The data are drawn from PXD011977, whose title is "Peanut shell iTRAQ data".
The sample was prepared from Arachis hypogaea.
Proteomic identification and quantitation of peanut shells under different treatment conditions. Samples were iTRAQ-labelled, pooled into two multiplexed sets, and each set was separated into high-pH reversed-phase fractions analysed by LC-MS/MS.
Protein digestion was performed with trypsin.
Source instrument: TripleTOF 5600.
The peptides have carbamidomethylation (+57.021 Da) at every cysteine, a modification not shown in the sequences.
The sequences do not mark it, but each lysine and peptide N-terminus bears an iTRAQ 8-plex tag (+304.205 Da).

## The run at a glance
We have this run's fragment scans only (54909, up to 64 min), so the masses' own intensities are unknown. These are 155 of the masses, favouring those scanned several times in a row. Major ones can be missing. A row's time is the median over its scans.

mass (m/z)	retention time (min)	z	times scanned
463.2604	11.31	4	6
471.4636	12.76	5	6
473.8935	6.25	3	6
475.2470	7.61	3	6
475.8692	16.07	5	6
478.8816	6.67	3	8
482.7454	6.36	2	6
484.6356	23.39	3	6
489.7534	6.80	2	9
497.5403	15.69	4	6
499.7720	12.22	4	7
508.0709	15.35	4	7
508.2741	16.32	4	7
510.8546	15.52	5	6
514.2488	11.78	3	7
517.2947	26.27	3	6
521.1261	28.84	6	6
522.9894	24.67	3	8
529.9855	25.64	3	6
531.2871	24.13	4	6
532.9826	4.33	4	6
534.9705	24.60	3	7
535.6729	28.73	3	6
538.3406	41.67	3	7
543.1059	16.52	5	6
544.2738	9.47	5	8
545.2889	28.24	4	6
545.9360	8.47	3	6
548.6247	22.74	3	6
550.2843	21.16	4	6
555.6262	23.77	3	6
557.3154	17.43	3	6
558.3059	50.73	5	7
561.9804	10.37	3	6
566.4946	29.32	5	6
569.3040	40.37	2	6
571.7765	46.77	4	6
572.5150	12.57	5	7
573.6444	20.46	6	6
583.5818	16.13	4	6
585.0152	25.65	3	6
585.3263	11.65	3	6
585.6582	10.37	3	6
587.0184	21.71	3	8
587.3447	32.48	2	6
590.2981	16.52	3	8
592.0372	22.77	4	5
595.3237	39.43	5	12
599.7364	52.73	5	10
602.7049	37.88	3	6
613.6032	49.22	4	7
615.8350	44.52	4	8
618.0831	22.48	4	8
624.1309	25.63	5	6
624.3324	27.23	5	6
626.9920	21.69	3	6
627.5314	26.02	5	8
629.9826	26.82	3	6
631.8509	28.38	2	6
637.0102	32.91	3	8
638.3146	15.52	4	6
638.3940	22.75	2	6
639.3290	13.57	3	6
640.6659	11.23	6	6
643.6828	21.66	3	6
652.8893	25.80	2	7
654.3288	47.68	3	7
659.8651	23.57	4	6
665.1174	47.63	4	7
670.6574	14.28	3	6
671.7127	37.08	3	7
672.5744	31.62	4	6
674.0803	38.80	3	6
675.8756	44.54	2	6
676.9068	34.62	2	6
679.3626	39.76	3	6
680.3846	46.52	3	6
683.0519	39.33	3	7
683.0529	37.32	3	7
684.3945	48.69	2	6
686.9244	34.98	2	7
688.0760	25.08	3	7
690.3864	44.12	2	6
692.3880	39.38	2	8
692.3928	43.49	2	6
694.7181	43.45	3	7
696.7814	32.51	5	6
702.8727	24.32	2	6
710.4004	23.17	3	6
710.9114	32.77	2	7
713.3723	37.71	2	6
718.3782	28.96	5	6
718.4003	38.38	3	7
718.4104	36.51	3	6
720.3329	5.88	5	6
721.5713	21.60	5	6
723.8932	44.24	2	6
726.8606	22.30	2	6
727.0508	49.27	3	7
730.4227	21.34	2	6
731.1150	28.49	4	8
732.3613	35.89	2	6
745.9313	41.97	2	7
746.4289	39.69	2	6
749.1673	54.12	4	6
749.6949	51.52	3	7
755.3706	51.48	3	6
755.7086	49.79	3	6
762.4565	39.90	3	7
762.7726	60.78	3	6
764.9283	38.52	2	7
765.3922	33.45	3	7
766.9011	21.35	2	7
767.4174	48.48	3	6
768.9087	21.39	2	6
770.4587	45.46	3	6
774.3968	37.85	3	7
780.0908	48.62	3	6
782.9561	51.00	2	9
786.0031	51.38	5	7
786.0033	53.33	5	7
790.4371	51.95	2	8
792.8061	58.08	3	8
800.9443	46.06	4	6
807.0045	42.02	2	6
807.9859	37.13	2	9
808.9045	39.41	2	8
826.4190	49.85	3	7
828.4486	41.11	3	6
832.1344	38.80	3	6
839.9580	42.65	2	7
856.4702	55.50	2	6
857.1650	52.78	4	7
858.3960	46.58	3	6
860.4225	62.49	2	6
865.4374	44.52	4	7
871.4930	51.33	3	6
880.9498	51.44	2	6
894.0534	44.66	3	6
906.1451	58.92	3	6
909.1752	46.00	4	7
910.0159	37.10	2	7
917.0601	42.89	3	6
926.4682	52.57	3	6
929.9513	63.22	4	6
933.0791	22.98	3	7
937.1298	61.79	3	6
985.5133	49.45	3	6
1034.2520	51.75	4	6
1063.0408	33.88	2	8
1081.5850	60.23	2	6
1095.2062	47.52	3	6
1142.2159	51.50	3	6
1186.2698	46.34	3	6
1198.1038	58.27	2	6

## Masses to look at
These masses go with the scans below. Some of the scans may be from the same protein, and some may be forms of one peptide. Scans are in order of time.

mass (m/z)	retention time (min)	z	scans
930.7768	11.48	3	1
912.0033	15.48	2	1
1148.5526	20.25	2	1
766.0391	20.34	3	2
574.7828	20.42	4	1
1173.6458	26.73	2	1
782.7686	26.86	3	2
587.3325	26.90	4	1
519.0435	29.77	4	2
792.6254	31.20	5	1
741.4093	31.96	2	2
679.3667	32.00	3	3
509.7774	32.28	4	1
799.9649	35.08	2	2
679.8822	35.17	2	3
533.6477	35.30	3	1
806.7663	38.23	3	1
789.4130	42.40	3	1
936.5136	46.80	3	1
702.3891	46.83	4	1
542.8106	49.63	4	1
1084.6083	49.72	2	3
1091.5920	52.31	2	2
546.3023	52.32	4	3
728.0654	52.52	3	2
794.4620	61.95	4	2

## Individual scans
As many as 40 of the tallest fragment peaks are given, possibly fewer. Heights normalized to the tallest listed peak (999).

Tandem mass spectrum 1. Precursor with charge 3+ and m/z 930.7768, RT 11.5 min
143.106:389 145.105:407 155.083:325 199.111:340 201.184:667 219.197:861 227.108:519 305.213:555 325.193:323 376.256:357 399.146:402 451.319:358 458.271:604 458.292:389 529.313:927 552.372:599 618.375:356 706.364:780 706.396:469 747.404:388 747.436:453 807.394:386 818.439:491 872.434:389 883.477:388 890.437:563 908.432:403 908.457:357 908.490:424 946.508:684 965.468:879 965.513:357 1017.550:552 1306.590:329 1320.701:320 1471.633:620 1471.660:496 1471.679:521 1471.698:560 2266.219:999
Interpretation: LAEEAQANSTPGGSESQNADAPVSR (strong)
Fragment ions: y(5) 529.313, b(6) 946.508, y(4) 458.271, cleaved tag 305.213, b(7) 1017.550, y(15) 1471.679, b(4) 747.404, b(3) 618.375

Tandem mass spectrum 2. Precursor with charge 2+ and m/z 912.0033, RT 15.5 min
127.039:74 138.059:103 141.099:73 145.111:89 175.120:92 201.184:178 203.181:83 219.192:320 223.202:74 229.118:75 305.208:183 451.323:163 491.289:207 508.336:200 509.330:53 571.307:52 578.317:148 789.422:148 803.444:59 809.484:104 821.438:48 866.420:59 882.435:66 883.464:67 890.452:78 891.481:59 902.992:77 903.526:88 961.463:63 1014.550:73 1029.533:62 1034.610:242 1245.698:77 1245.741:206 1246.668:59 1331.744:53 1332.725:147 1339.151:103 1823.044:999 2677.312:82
Interpretation: WSPNPGATSIGK (very strong)
Fragment ions: y(8) 1034.610, b(1) 491.289, y(2) 508.336, cleaved tag 305.208, y(1) 451.323, b(4) 789.422, b(2) 578.317, y(11) 1332.725, y(5) 809.484, p-H2O²⁺ 902.992, y(10) 1245.698, b(7) 1014.550

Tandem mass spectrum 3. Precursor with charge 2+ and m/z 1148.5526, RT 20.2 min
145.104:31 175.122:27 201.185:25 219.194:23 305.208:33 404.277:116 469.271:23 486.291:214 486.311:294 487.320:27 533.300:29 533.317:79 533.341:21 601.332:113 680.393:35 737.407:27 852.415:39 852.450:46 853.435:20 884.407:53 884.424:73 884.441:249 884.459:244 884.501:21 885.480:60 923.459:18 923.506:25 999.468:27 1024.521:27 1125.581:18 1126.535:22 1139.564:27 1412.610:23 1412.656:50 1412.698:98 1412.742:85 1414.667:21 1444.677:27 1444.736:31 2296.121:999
Interpretation: VEFGDATTTADPADDPTIR (very strong)
Fragment ions: p 2296.121, y(4) 486.311, y(8) 884.441, b(1) 404.277, y(5) 601.332, b(11) 1412.698, b(2) 533.317, b(5) 852.450, b(3) 680.393, p-H2O²⁺ 1139.564, y(1) 175.122, y(14) 1444.677, b(4) 737.407, b(7) 1024.521, y(9) 999.468, y(4)-NH3 469.271, b(8) 1125.581

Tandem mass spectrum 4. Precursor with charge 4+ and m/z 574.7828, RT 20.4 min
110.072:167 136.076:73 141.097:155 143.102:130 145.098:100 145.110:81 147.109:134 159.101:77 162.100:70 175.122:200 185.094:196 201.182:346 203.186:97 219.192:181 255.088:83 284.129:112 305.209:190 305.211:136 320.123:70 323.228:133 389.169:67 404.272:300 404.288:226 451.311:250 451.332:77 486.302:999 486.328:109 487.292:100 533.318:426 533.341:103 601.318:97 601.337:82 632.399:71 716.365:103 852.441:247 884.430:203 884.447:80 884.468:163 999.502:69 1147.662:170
The same neutral mass as scan 3, at another charge and at about the same time. The peaks in common include scan 3's b(1), b(2), b(5), y(1), y(4), y(5) and y(8).
Interpretation: VEFGDATTTADPADDPTIR (strong)
Fragment ions: y(4) 486.302, b(2) 533.318, b(5) 852.441, b(1) 404.288, y(1) 175.122, y(6) 716.365, y(5) 601.337, y(8) 884.447, internal-DATT 389.169

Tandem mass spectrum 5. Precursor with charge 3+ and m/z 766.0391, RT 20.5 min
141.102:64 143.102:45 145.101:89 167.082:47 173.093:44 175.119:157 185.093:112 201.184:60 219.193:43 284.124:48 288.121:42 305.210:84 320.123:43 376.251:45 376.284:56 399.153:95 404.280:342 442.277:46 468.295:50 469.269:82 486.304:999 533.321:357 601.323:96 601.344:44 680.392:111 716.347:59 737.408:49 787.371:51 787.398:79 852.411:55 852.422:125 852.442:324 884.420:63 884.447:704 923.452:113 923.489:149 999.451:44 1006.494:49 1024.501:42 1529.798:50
The same neutral mass as scan 3, at another charge and at about the same time. Recurring here: scan 3's b(2), b(3), b(4), b(5), y(1), y(4), y(5) and y(8).
Interpretation: VEFGDATTTADPADDPTIR (very strong)
Fragment ions: y(4) 486.304, y(8) 884.447, b(2) 533.321, b(1) 404.280, b(5) 852.442, y(1) 175.119, b(6) 923.489, b(3) 680.392, y(5) 601.323, internal-DPAD 399.153, cleaved tag 305.210, y(4)-NH3 469.269, y(7) 787.398, y(6) 716.347, a(1) 376.284, y(4)-H2O 468.295, b(4) 737.408, internal-ADP 284.124, internal-AT 173.093, internal-FGD 320.123, internal-DAT 288.121

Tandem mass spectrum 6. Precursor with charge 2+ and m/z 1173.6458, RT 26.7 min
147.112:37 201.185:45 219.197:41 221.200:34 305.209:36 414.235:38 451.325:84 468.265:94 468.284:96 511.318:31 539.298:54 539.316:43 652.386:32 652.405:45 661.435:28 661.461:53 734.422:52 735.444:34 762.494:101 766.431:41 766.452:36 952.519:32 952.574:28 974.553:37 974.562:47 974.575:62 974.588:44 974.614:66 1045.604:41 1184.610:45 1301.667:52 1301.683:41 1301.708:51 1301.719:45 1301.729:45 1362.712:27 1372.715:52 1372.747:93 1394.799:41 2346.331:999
Interpretation: YAINSVSYVAPDTPLK (very strong)
Fragment ions: p 2346.331, y(4) 762.494, b(1) 468.284, b(10) 1372.747, y(1) 451.325, y(3) 661.461, b(9) 1301.708, b(3) 652.405, b(8)-H2O 1184.610, y(6) 974.588, b(2) 539.316, y(10) 1394.799, b(4) 766.431, y(7) 1045.604, internal-INSV 414.235, a(2) 511.318

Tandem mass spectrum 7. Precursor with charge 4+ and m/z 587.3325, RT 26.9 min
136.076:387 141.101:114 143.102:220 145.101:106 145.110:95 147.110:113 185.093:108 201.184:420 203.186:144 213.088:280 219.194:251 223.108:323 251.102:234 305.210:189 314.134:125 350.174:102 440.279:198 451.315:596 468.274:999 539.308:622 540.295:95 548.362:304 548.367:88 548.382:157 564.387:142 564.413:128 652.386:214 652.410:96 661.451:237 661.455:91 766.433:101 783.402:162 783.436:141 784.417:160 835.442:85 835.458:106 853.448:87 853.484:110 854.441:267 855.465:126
The same neutral mass as scan 6, at another charge and at about the same time. The peaks in common include that scan's b(1), b(2), b(4), y(1) and y(3).
Interpretation: YAINSVSYVAPDTPLK (very strong)
Fragment ions: b(1) 468.274, b(2) 539.308, y(1) 451.315, imm. Y 136.076, internal-SY-CO 223.108, internal-PD 213.088, internal-SY 251.102, b(3) 652.386, a(1) 440.279, cleaved tag 305.210, y(2) 564.413, internal-PDT 314.134, b(5) 853.484, internal-PD-CO 185.093, b(5)-H2O 835.458, b(4) 766.433, y(3) 661.455

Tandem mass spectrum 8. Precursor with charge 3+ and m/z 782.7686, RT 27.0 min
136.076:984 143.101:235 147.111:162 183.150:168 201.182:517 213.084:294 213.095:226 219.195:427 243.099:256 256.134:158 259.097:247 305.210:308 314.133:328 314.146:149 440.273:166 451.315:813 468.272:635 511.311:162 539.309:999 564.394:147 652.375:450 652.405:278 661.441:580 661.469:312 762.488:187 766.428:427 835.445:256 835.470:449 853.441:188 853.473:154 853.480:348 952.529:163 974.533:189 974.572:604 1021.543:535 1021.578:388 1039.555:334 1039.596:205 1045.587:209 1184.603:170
Same neutral mass as scan 6, at another charge and at about the same time. Recurring here: scan 6's b(1), b(2), b(3), b(4), y(1), y(4) and y(6).
Interpretation: YAINSVSYVAPDTPLK (very strong)
Fragment ions: b(2) 539.309, imm. Y 136.076, y(1) 451.315, b(1) 468.272, y(6) 974.572, y(3) 661.441, b(5)-H2O 835.470, b(4) 766.428, b(7)-H2O 1021.578, b(7) 1039.555, internal-PDT 314.133, cleaved tag 305.210, internal-PD 213.084, b(3) 652.405, y(4) 762.488, b(8)-H2O 1184.603, a(1) 440.273, b(6) 952.529, a(2) 511.311, b(5) 853.473, y(2) 564.394

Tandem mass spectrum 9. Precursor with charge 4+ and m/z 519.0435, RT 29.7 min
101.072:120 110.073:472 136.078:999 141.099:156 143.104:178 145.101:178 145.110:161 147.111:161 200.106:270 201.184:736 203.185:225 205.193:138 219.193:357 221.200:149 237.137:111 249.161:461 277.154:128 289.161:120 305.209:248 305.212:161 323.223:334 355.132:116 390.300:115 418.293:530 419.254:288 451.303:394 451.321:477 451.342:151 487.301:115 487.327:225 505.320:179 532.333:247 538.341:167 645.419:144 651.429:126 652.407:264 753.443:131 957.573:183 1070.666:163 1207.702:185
Interpretation: LSFQAQQDISSLK (very weak)
Fragment ions: b(1) 418.293, y(1) 451.321, b(3) 652.407, cleaved tag 305.209, b(2)-H2O 487.327, b(2) 505.320, y(3) 651.429, imm. Q 101.072, a(1) 390.300

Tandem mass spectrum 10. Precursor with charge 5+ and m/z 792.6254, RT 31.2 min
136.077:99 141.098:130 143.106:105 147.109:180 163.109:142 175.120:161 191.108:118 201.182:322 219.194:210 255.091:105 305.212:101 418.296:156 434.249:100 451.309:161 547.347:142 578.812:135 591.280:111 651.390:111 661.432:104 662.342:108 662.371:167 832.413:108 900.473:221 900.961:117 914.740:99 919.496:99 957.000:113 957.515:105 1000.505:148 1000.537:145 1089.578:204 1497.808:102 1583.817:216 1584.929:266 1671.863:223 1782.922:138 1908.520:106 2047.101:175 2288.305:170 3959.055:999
Interpretation: LEDEKPDRIENVLQSSLIDRPAGAISSQNR (strong)
Fragment ions: y(16) 1671.863, y(17)²⁺ 900.473, b(12) 2047.101, b(14) 2288.305, b(3) 662.371, y(1) 175.120, b(1) 418.296, y(10) 1000.505, b(2) 547.347, y(17)-NH3 1782.922, y(11)²⁺ 578.812, y(18)²⁺ 957.000, y(5) 591.280, y(8) 832.413, y(14) 1497.808, cleaved tag 305.212

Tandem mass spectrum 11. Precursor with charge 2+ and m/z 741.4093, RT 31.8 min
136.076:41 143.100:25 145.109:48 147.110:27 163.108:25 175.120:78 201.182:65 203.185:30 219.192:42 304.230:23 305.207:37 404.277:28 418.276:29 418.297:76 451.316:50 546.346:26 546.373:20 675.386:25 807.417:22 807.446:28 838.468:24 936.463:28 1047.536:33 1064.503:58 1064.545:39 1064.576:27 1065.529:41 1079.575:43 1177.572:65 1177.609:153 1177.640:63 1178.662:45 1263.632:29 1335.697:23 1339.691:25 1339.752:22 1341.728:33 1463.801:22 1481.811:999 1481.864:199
Interpretation: LQEYLEQVR (strong)
Fragment ions: y(1) 175.120, b(1) 418.297, imm. Y 136.076, y(8) 1064.545, y(6) 807.446, y(7) 936.463, b(2) 546.346, b(3) 675.386, b(4) 838.468

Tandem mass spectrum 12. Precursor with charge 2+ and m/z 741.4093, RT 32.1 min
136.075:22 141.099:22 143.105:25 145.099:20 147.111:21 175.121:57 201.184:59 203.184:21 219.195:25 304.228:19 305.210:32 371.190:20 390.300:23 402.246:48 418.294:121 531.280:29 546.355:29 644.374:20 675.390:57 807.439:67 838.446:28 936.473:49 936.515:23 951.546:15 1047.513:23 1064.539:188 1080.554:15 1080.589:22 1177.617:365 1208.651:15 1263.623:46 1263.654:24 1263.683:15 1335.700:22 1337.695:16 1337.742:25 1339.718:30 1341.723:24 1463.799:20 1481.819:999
The same precursor as scan 11 and at about the same time. Recurring here: scan 11's b(1), b(2), b(3), y(1), y(6), y(7) and y(8).
Interpretation: LQEYLEQVR (very strong)
Fragment ions: p 1481.819, y(8) 1064.539, b(1) 418.294, y(6) 807.439, y(1) 175.121, b(3) 675.390, y(7) 936.473, y(3) 402.246, y(4) 531.280, b(2) 546.355, b(4) 838.446, y(8)-NH3 1047.513, a(1) 390.300, imm. Y 136.075, b(6) 1080.589, y(5) 644.374, internal-LEQ 371.190, b(5) 951.546, b(7) 1208.651

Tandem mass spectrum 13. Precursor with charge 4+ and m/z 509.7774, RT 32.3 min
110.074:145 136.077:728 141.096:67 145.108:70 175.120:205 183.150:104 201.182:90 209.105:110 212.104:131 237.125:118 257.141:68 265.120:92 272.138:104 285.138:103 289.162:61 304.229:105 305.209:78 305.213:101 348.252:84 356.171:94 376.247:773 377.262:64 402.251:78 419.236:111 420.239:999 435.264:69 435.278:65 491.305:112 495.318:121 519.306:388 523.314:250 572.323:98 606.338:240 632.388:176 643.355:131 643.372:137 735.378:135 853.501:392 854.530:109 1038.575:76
Interpretation: AFPNTYGQPLAHFLR (very strong)
Fragment ions: b(1) 376.247, imm. Y 136.077, y(7) 853.501, b(2) 523.314, y(1) 175.120, imm. H 110.074, y(5) 643.372, internal-PN 212.104, a(2) 495.318, internal-PLAH 419.236, cleaved tag 305.213, y(4) 572.323, internal-AHF 356.171, a(1) 348.252, y(9) 1038.575, y(3) 435.278

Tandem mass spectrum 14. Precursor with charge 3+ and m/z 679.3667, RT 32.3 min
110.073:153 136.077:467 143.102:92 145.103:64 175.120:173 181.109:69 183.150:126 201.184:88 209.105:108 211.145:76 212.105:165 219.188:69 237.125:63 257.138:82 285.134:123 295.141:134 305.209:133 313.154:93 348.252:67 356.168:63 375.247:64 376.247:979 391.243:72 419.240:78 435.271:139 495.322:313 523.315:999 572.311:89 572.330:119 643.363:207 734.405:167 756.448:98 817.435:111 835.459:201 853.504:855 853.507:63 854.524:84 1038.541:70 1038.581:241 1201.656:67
Same neutral mass as scan 13, in a different charge state and at about the same time. Shared peaks include scan 13's b(1), b(2), y(1), y(3), y(4), y(5), y(7) and y(9).
Interpretation: AFPNTYGQPLAHFLR (very strong)
Fragment ions: b(2) 523.315, b(1) 376.247, y(7) 853.504, imm. Y 136.077, a(2) 495.322, y(9) 1038.581, y(5) 643.363, b(5) 835.459, y(1) 175.120, b(4) 734.405, internal-PN 212.105, imm. H 110.073, y(3) 435.271, cleaved tag 305.209, internal-PL-CO 183.150, internal-HF 285.134, y(4) 572.330, y(6) 756.448, internal-HF-CO 257.138, internal-PLAH 419.240, internal-PL 211.145, y(10) 1201.656, a(1) 348.252

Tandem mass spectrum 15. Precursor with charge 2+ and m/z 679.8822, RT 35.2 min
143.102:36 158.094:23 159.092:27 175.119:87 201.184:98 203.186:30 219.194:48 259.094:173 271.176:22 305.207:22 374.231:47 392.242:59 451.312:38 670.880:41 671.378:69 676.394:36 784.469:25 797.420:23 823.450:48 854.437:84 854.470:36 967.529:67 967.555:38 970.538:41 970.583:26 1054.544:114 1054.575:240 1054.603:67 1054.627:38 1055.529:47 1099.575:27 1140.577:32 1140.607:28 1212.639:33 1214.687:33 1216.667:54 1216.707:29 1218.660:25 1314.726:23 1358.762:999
Interpretation: SLGNFFTIR (very strong)
Fragment ions: p 1358.762, b(7)-NH3 1054.544, y(1) 175.119, y(7) 854.437, p-NH3²⁺ 671.378, y(8) 967.529, b(1) 392.242, b(5) 823.450, b(6) 970.538, p-H2O²⁺ 670.880, b(4) 676.394, y(6) 797.420, y(1)-NH3 158.094, y(2)-NH3 271.176

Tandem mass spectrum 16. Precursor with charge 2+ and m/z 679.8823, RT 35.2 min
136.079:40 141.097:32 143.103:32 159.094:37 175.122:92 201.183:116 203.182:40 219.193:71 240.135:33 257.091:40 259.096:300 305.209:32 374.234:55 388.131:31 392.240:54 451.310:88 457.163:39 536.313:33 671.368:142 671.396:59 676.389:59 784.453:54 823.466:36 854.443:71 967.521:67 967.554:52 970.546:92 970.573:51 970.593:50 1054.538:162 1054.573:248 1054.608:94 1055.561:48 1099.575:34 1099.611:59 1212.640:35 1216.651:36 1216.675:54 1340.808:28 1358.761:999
The same precursor as scan 15 and at about the same time. Shared peaks include that scan's b(1), b(4), b(5), b(6), y(1), y(7) and y(8).
Interpretation: SLGNFFTIR (very strong)
Fragment ions: p 1358.761, b(7)-NH3 1054.538, p-NH3²⁺ 671.368, b(6) 970.546, y(1) 175.122, y(7) 854.443, y(8) 967.521, b(4) 676.389, b(1) 392.240, b(5) 823.466, y(4) 536.313, cleaved tag 305.209

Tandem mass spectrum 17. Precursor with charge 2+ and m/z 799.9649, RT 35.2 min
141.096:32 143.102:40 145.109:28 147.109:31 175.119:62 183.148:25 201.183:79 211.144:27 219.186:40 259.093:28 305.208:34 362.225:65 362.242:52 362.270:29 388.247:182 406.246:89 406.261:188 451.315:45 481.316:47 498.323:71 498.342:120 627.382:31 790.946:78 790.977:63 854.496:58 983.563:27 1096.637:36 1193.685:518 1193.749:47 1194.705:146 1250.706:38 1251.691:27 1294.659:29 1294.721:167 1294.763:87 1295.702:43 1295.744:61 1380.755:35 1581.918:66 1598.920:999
Interpretation: TPLENLEPILR (very strong)
Fragment ions: y(10) 1193.685, b(1) 406.261, b(9)-NH3 1294.721, y(4) 498.342, y(6)-NH3²⁺ 362.225, p-H2O²⁺ 790.977, y(1) 175.119, y(4)-NH3 481.316, y(9) 1096.637, y(5) 627.382, y(8) 983.563

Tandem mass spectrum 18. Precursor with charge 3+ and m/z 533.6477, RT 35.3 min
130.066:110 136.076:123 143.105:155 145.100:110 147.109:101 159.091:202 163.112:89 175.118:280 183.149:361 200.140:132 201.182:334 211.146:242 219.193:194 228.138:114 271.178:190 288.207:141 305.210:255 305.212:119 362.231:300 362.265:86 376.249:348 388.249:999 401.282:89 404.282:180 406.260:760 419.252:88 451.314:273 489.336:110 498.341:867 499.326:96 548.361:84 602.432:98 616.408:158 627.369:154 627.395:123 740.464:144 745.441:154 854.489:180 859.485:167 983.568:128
Same neutral mass as scan 17, in a different charge state and at about the same time. Shared peaks include scan 17's b(1), y(1), y(4) and y(8).
Interpretation: TPLENLEPILR (very strong)
Fragment ions: y(4) 498.341, b(1) 406.260, y(1) 175.118, y(2)-NH3 271.178, b(5) 859.485, b(3) 616.408, b(4) 745.441, y(6) 740.464, y(2) 288.207, y(8) 983.568, cleaved tag 305.212, y(3) 401.282, y(7)-NH3²⁺ 419.252

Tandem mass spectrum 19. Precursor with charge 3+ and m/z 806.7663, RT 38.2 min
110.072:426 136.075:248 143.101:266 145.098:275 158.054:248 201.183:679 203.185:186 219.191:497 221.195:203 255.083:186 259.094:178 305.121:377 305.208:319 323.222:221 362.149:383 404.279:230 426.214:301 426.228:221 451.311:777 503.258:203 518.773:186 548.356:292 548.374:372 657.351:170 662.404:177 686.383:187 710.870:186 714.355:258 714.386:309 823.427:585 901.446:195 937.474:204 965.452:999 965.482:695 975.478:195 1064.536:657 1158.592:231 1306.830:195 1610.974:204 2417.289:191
Interpretation: Q[-17.0265]SPGGHNVIWGLYSALK (very weak)
Fragment ions: y(1) 451.311, b(7) 965.482, b(8) 1064.536, imm. H 110.072, b(5) 714.386, b(6)²⁺ 426.214, imm. Y 136.075, a(7) 937.474, b(11)²⁺ 710.870, b(4) 657.351

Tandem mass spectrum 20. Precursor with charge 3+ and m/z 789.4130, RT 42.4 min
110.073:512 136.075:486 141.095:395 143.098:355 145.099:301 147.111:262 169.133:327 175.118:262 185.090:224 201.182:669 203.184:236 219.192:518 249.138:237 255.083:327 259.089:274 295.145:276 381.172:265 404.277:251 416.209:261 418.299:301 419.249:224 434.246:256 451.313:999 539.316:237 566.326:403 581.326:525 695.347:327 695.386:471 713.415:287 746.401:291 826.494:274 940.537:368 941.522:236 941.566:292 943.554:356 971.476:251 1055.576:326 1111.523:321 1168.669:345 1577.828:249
Interpretation: FNEFEGTVPSQLFDK (strong)
Fragment ions: y(1) 451.313, b(2) 566.326, b(7)-H2O 1111.523, y(3) 713.415, y(4) 826.494, b(5) 971.476

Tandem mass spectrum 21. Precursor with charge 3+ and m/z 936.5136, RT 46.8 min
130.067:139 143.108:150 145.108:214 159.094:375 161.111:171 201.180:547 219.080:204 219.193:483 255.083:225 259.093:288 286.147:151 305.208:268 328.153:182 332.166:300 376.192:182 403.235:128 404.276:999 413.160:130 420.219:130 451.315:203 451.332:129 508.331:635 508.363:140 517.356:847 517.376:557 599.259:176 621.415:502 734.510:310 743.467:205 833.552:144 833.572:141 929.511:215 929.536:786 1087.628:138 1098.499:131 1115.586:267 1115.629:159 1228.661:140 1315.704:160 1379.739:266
Interpretation: VLPEGEWISLN[+0.9840]GSTGEVILGK (strong)
Fragment ions: b(1) 404.276, b(2) 517.356, b(6) 929.536, y(2) 508.331, y(3) 621.415, imm. W 159.094, y(4) 734.510, cleaved tag 305.208, b(7) 1115.586, y(11) 1379.739, b(4) 743.467, y(1) 451.315, b(9) 1315.704, y(5) 833.572, b(8) 1228.661, internal-PEGE 413.160

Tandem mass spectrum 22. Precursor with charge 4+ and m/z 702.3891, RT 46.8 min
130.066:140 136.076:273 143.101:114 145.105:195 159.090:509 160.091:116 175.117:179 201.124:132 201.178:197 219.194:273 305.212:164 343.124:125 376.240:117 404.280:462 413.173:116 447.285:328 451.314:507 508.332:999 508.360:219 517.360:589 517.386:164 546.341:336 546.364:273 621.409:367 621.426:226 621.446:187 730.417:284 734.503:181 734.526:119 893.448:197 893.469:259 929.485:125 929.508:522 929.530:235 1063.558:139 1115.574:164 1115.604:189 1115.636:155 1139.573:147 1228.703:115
Interpretation: VLPEGEWISLNGSTGEVILGK (weak); else VIPEGEWISLNGSTGEVILGK (weak)
I/L variants: identical fragment masses.
Fragment ions for the leading candidate: y(2) 508.332, b(2) 517.360, imm. W 159.090, y(1) 451.314, b(1) 404.280, b(6) 929.530, y(3) 621.426, b(7) 1115.604, y(4) 734.503, cleaved tag 305.212, b(8) 1228.703

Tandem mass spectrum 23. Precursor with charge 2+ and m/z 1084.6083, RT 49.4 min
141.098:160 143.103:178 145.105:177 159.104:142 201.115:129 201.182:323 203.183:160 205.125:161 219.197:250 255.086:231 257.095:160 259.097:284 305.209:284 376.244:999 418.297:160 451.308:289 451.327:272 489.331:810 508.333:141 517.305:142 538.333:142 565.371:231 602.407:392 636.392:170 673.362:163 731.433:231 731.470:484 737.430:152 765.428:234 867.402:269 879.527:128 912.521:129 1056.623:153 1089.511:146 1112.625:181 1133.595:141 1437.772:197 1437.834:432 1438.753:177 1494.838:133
Interpretation: ALIEPVESLFEAGGK (very strong)
Fragment ions: b(1) 376.244, b(2) 489.331, b(4) 731.470, b(3) 602.407, cleaved tag 305.209, y(1) 451.327, y(5) 765.428, y(3) 565.371, y(11) 1437.772, y(8) 1112.625, y(4) 636.392, b(7) 1056.623, y(2) 508.333, y(6) 912.521

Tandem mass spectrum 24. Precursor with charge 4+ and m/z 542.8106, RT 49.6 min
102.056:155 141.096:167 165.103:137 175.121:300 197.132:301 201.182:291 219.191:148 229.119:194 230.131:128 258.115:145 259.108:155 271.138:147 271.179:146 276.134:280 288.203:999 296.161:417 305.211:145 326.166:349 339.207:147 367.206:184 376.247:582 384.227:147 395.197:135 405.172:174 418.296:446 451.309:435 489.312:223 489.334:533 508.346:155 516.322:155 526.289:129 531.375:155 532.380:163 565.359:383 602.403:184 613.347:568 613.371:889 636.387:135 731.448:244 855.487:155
Same neutral mass as scan 23, at another charge and at about the same time. The peaks in common include scan 23's b(1), b(2), y(2), y(3) and y(4).
Interpretation: ALIEPVESLFEAGGK (strong)
Fragment ions: b(1) 376.247, b(2) 489.334, y(3) 565.359, b(4) 731.448, y(2) 508.346, cleaved tag 305.211, y(4) 636.387

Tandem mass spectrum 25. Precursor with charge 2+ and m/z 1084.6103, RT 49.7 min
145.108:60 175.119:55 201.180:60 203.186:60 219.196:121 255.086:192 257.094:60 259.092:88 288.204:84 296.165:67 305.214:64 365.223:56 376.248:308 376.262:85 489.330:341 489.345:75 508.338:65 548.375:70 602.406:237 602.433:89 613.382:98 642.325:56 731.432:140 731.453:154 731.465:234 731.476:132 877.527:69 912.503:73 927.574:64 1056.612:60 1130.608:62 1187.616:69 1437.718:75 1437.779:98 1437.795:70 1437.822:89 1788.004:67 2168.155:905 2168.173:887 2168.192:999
Same precursor as scan 23 and at about the same time. Recurring here: scan 23's b(1), b(2), b(3), b(4), b(7), y(2), y(6) and y(11).
Interpretation: ALIEPVESLFEAGGK (very strong)
Fragment ions: b(2) 489.330, b(1) 376.248, b(3) 602.406, b(4) 731.465, y(6) 912.503, y(11) 1437.795, y(2) 508.338, b(6) 927.574, b(7) 1056.612

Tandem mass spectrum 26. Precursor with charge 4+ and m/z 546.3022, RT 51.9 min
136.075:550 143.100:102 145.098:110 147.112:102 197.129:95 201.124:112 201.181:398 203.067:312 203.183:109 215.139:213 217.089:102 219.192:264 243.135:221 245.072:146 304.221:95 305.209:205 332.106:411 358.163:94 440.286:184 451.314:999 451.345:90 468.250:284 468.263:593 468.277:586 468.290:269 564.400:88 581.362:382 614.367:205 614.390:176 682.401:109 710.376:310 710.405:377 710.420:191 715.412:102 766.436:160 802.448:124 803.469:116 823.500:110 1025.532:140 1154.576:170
Interpretation: YLEISDEILSTYK (very strong)
Fragment ions: y(1) 451.314, b(1) 468.277, imm. Y 136.075, b(2) 581.362, b(3) 710.405, internal-SD 203.067, internal-LE 243.135, internal-LE-CO 215.139, a(1) 440.286, y(2) 614.390, b(7) 1154.576, b(6) 1025.532, y(4) 802.448, internal-IS 201.124, b(4) 823.500, a(3) 682.401, internal-DEI 358.163

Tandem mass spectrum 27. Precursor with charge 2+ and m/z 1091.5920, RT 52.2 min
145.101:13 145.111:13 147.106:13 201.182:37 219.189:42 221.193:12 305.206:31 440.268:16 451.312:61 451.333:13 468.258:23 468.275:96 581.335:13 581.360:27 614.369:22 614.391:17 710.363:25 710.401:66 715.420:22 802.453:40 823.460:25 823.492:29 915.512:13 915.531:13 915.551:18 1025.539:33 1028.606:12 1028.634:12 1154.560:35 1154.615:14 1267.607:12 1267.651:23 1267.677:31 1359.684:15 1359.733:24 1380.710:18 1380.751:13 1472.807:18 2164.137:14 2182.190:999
Same neutral mass as scan 26, in a different charge state and at about the same time. The peaks in common include that scan's b(1), b(2), b(3), b(4), b(6), y(1), y(2) and y(4).
Interpretation: YLEISDEILSTYK (very strong)
Fragment ions: b(1) 468.275, b(3) 710.401, y(1) 451.312, y(4) 802.453, b(6) 1025.539, b(8) 1267.677, b(4) 823.492, b(2) 581.360, y(9) 1359.733, y(3) 715.420, y(10) 1472.807, y(5) 915.551, y(2) 614.391, b(9) 1380.751, y(6) 1028.634

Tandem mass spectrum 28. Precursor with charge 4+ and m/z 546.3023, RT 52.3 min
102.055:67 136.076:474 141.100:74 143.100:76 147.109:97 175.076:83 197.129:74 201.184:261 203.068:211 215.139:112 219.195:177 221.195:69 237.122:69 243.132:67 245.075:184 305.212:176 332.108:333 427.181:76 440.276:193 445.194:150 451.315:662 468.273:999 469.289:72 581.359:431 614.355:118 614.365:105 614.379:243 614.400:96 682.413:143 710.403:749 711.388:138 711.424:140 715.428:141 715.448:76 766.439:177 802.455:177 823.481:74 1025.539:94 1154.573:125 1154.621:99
The same precursor as scan 26 and at about the same time. The peaks in common include scan 26's b(1), b(2), b(3), b(6), b(7), y(1), y(2) and y(4).
Interpretation: YLEISDEILSTYK (very strong)
Fragment ions: b(1) 468.273, b(3) 710.403, y(1) 451.315, imm. Y 136.076, b(2) 581.359, internal-SDE 332.108, y(2) 614.379, a(1) 440.276, internal-DE 245.075, y(4) 802.455, cleaved tag 305.212, a(3) 682.413, y(3) 715.428, b(7) 1154.573, internal-LE-CO 215.139, b(6) 1025.539, b(4) 823.481, internal-LE 243.132, imm. E 102.055

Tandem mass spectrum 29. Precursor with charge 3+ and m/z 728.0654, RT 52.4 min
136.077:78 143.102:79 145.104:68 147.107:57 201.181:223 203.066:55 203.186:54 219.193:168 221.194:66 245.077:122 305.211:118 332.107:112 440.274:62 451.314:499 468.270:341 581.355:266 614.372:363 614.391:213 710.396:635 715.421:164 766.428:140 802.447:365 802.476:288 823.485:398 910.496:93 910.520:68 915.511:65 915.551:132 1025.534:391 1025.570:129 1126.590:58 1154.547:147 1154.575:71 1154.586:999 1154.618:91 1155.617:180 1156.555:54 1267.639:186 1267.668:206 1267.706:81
Same neutral mass as scan 27, at another charge and at about the same time. Recurring here: scan 27's b(4), b(6), b(8), y(1), y(2), y(3), y(4) and y(5).
Interpretation: YLEISDEILSTYK (very strong)
Fragment ions: b(7) 1154.586, b(3) 710.396, y(1) 451.314, b(4) 823.485, b(6) 1025.534, y(4) 802.447, b(1) 468.270, b(2) 581.355, y(2) 614.391, b(8) 1267.668, y(3) 715.421, y(5) 915.551, internal-DE 245.077, cleaved tag 305.211, internal-SDE 332.107, imm. Y 136.077, b(5) 910.520, a(1) 440.274, a(7) 1126.590, internal-SD 203.066

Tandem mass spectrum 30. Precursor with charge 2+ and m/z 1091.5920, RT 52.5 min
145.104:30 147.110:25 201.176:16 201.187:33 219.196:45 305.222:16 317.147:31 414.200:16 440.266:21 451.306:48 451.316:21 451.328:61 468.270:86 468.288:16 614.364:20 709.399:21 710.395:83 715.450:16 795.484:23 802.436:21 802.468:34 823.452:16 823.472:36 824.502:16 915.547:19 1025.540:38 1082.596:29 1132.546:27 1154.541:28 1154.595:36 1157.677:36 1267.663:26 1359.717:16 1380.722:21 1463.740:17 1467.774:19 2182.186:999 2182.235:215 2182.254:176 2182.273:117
Same precursor as scan 27 and at about the same time. Shared peaks include scan 27's b(3), b(6), b(8), b(9), y(1), y(4), y(5) and y(9).
Interpretation: YLEISDEILSTYK (very strong)
Fragment ions: p 2182.186, b(1) 468.270, b(3) 710.395, b(6) 1025.540, b(4) 823.472, y(7) 1157.677, b(7) 1154.595, y(4) 802.468, p-H2O²⁺ 1082.596, b(8) 1267.663, a(4) 795.484, y(1) 451.316, b(9) 1380.722, b(10) 1467.774, y(5) 915.547, y(9) 1359.717

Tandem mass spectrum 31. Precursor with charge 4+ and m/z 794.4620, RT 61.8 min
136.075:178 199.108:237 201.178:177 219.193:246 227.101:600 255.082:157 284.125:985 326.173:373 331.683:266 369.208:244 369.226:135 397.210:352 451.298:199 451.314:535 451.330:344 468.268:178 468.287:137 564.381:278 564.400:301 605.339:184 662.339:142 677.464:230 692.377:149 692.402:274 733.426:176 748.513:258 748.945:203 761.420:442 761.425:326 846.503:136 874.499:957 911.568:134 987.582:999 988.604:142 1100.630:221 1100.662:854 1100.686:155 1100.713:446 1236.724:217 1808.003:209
Interpretation: YHGVILLPEGLIESIPEVYALLK (very strong)
Fragment ions: b(6) 987.582, internal-PEG 284.125, b(5) 874.499, y(1) 451.314, internal-PEV 326.173, internal-LPEG 397.210, b(4) 761.425, y(2) 564.400, b(10)²⁺ 692.402, b(3)²⁺ 331.683, y(4) 748.513, b(14)-H2O 1808.003, b(11)²⁺ 748.945, b(2) 605.339, imm. Y 136.075, b(1) 468.268, a(4) 733.426, b(7) 1100.686

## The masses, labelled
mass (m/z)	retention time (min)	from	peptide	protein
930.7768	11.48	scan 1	LAEEAQANSTPGGSESQNADAPVSR	Protein ROOT HAIR DEFECTIVE 3 homolog (A0A444ZDK8)
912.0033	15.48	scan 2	WSPNPGATSIGK	PFP-ALPHA
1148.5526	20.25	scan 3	VEFGDATTTADPADDPTIR	PFP-ALPHA
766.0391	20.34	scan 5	VEFGDATTTADPADDPTIR	PFP-ALPHA
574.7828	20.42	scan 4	VEFGDATTTADPADDPTIR	PFP-ALPHA
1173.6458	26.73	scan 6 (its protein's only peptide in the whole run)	YAINSVSYVAPDTPLK	L-ascorbate oxidase (A0A445BRK8) (rests on one peptide)
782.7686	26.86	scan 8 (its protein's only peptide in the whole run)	YAINSVSYVAPDTPLK	L-ascorbate oxidase (A0A445BRK8) (rests on one peptide)
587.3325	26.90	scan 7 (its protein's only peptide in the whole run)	YAINSVSYVAPDTPLK	L-ascorbate oxidase (A0A445BRK8) (rests on one peptide)
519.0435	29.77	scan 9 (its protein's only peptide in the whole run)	LSFQAQQDISSLK (only a guess)	Arf-GAP domain-containing protein (A0A445EVC7), if the peptide is right (rests on one peptide)
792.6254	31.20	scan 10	LEDEKPDRIENVLQSSLIDRPAGAISSQNR	a variant or close relative of Protein ROOT HAIR DEFECTIVE 3 homolog (A0A444ZDK8)
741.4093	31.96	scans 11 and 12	LQEYLEQVR	PFP-ALPHA
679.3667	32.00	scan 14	AFPNTYGQPLAHFLR	PFP-ALPHA
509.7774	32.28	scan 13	AFPNTYGQPLAHFLR	PFP-ALPHA
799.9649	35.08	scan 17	TPLENLEPILR	Protein ROOT HAIR DEFECTIVE 3 homolog (A0A444ZDK8)
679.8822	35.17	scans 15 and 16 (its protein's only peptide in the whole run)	SLGNFFTIR	cysteine--tRNA ligase (A0A444XV50) (rests on one peptide)
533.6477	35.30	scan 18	TPLENLEPILR	Protein ROOT HAIR DEFECTIVE 3 homolog (A0A444ZDK8)
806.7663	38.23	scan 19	Q[-17.0265]SPGGHNVIWGLYSALK (only a guess)	PFP-ALPHA, if the peptide is right
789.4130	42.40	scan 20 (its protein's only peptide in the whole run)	FNEFEGTVPSQLFDK	Cell wall hydroxyproline-rich glycoprotein (A0A445D2J3) (rests on one peptide)
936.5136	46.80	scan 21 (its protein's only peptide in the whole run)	VLPEGEWISLN[+0.9840]GSTGEVILGK	pyruvate, phosphate dikinase (A0A445AX59) (rests on one peptide)
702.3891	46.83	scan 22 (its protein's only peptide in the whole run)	VLPEGEWISLNGSTGEVILGK (I or L uncertain)	pyruvate, phosphate dikinase (A0A445AX59) (rests on one peptide)
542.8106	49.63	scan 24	ALIEPVESLFEAGGK	Protein ROOT HAIR DEFECTIVE 3 homolog (A0A444ZDK8)
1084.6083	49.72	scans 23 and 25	ALIEPVESLFEAGGK	Protein ROOT HAIR DEFECTIVE 3 homolog (A0A444ZDK8)
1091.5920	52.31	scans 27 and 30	YLEISDEILSTYK	PFP-ALPHA
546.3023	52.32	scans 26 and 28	YLEISDEILSTYK	PFP-ALPHA
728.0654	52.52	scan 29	YLEISDEILSTYK	PFP-ALPHA
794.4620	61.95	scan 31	YHGVILLPEGLIESIPEVYALLK	PFP-ALPHA

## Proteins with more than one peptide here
- Scans 1, 10, 17, 18, 23, 24 and 25: 4 peptides of Protein ROOT HAIR DEFECTIVE 3 homolog (Ahy_B04g069788, A0A444ZDK8) or of its close relatives.
- Scans 2, 3, 4, 5, 11, 12, 13, 14, 26, 27, 28, 29, 30 and 31: 6 peptides of Pyrophosphate--fructose 6-phosphate 1-phosphotransferase subunit alpha (PFP-ALPHA, A0A444XAW9). These scans cover residues 71-89, 91-105, 171-183, 353-375, 528-539 and 604-612 of its 652 residues. Scan 19 may belong here too.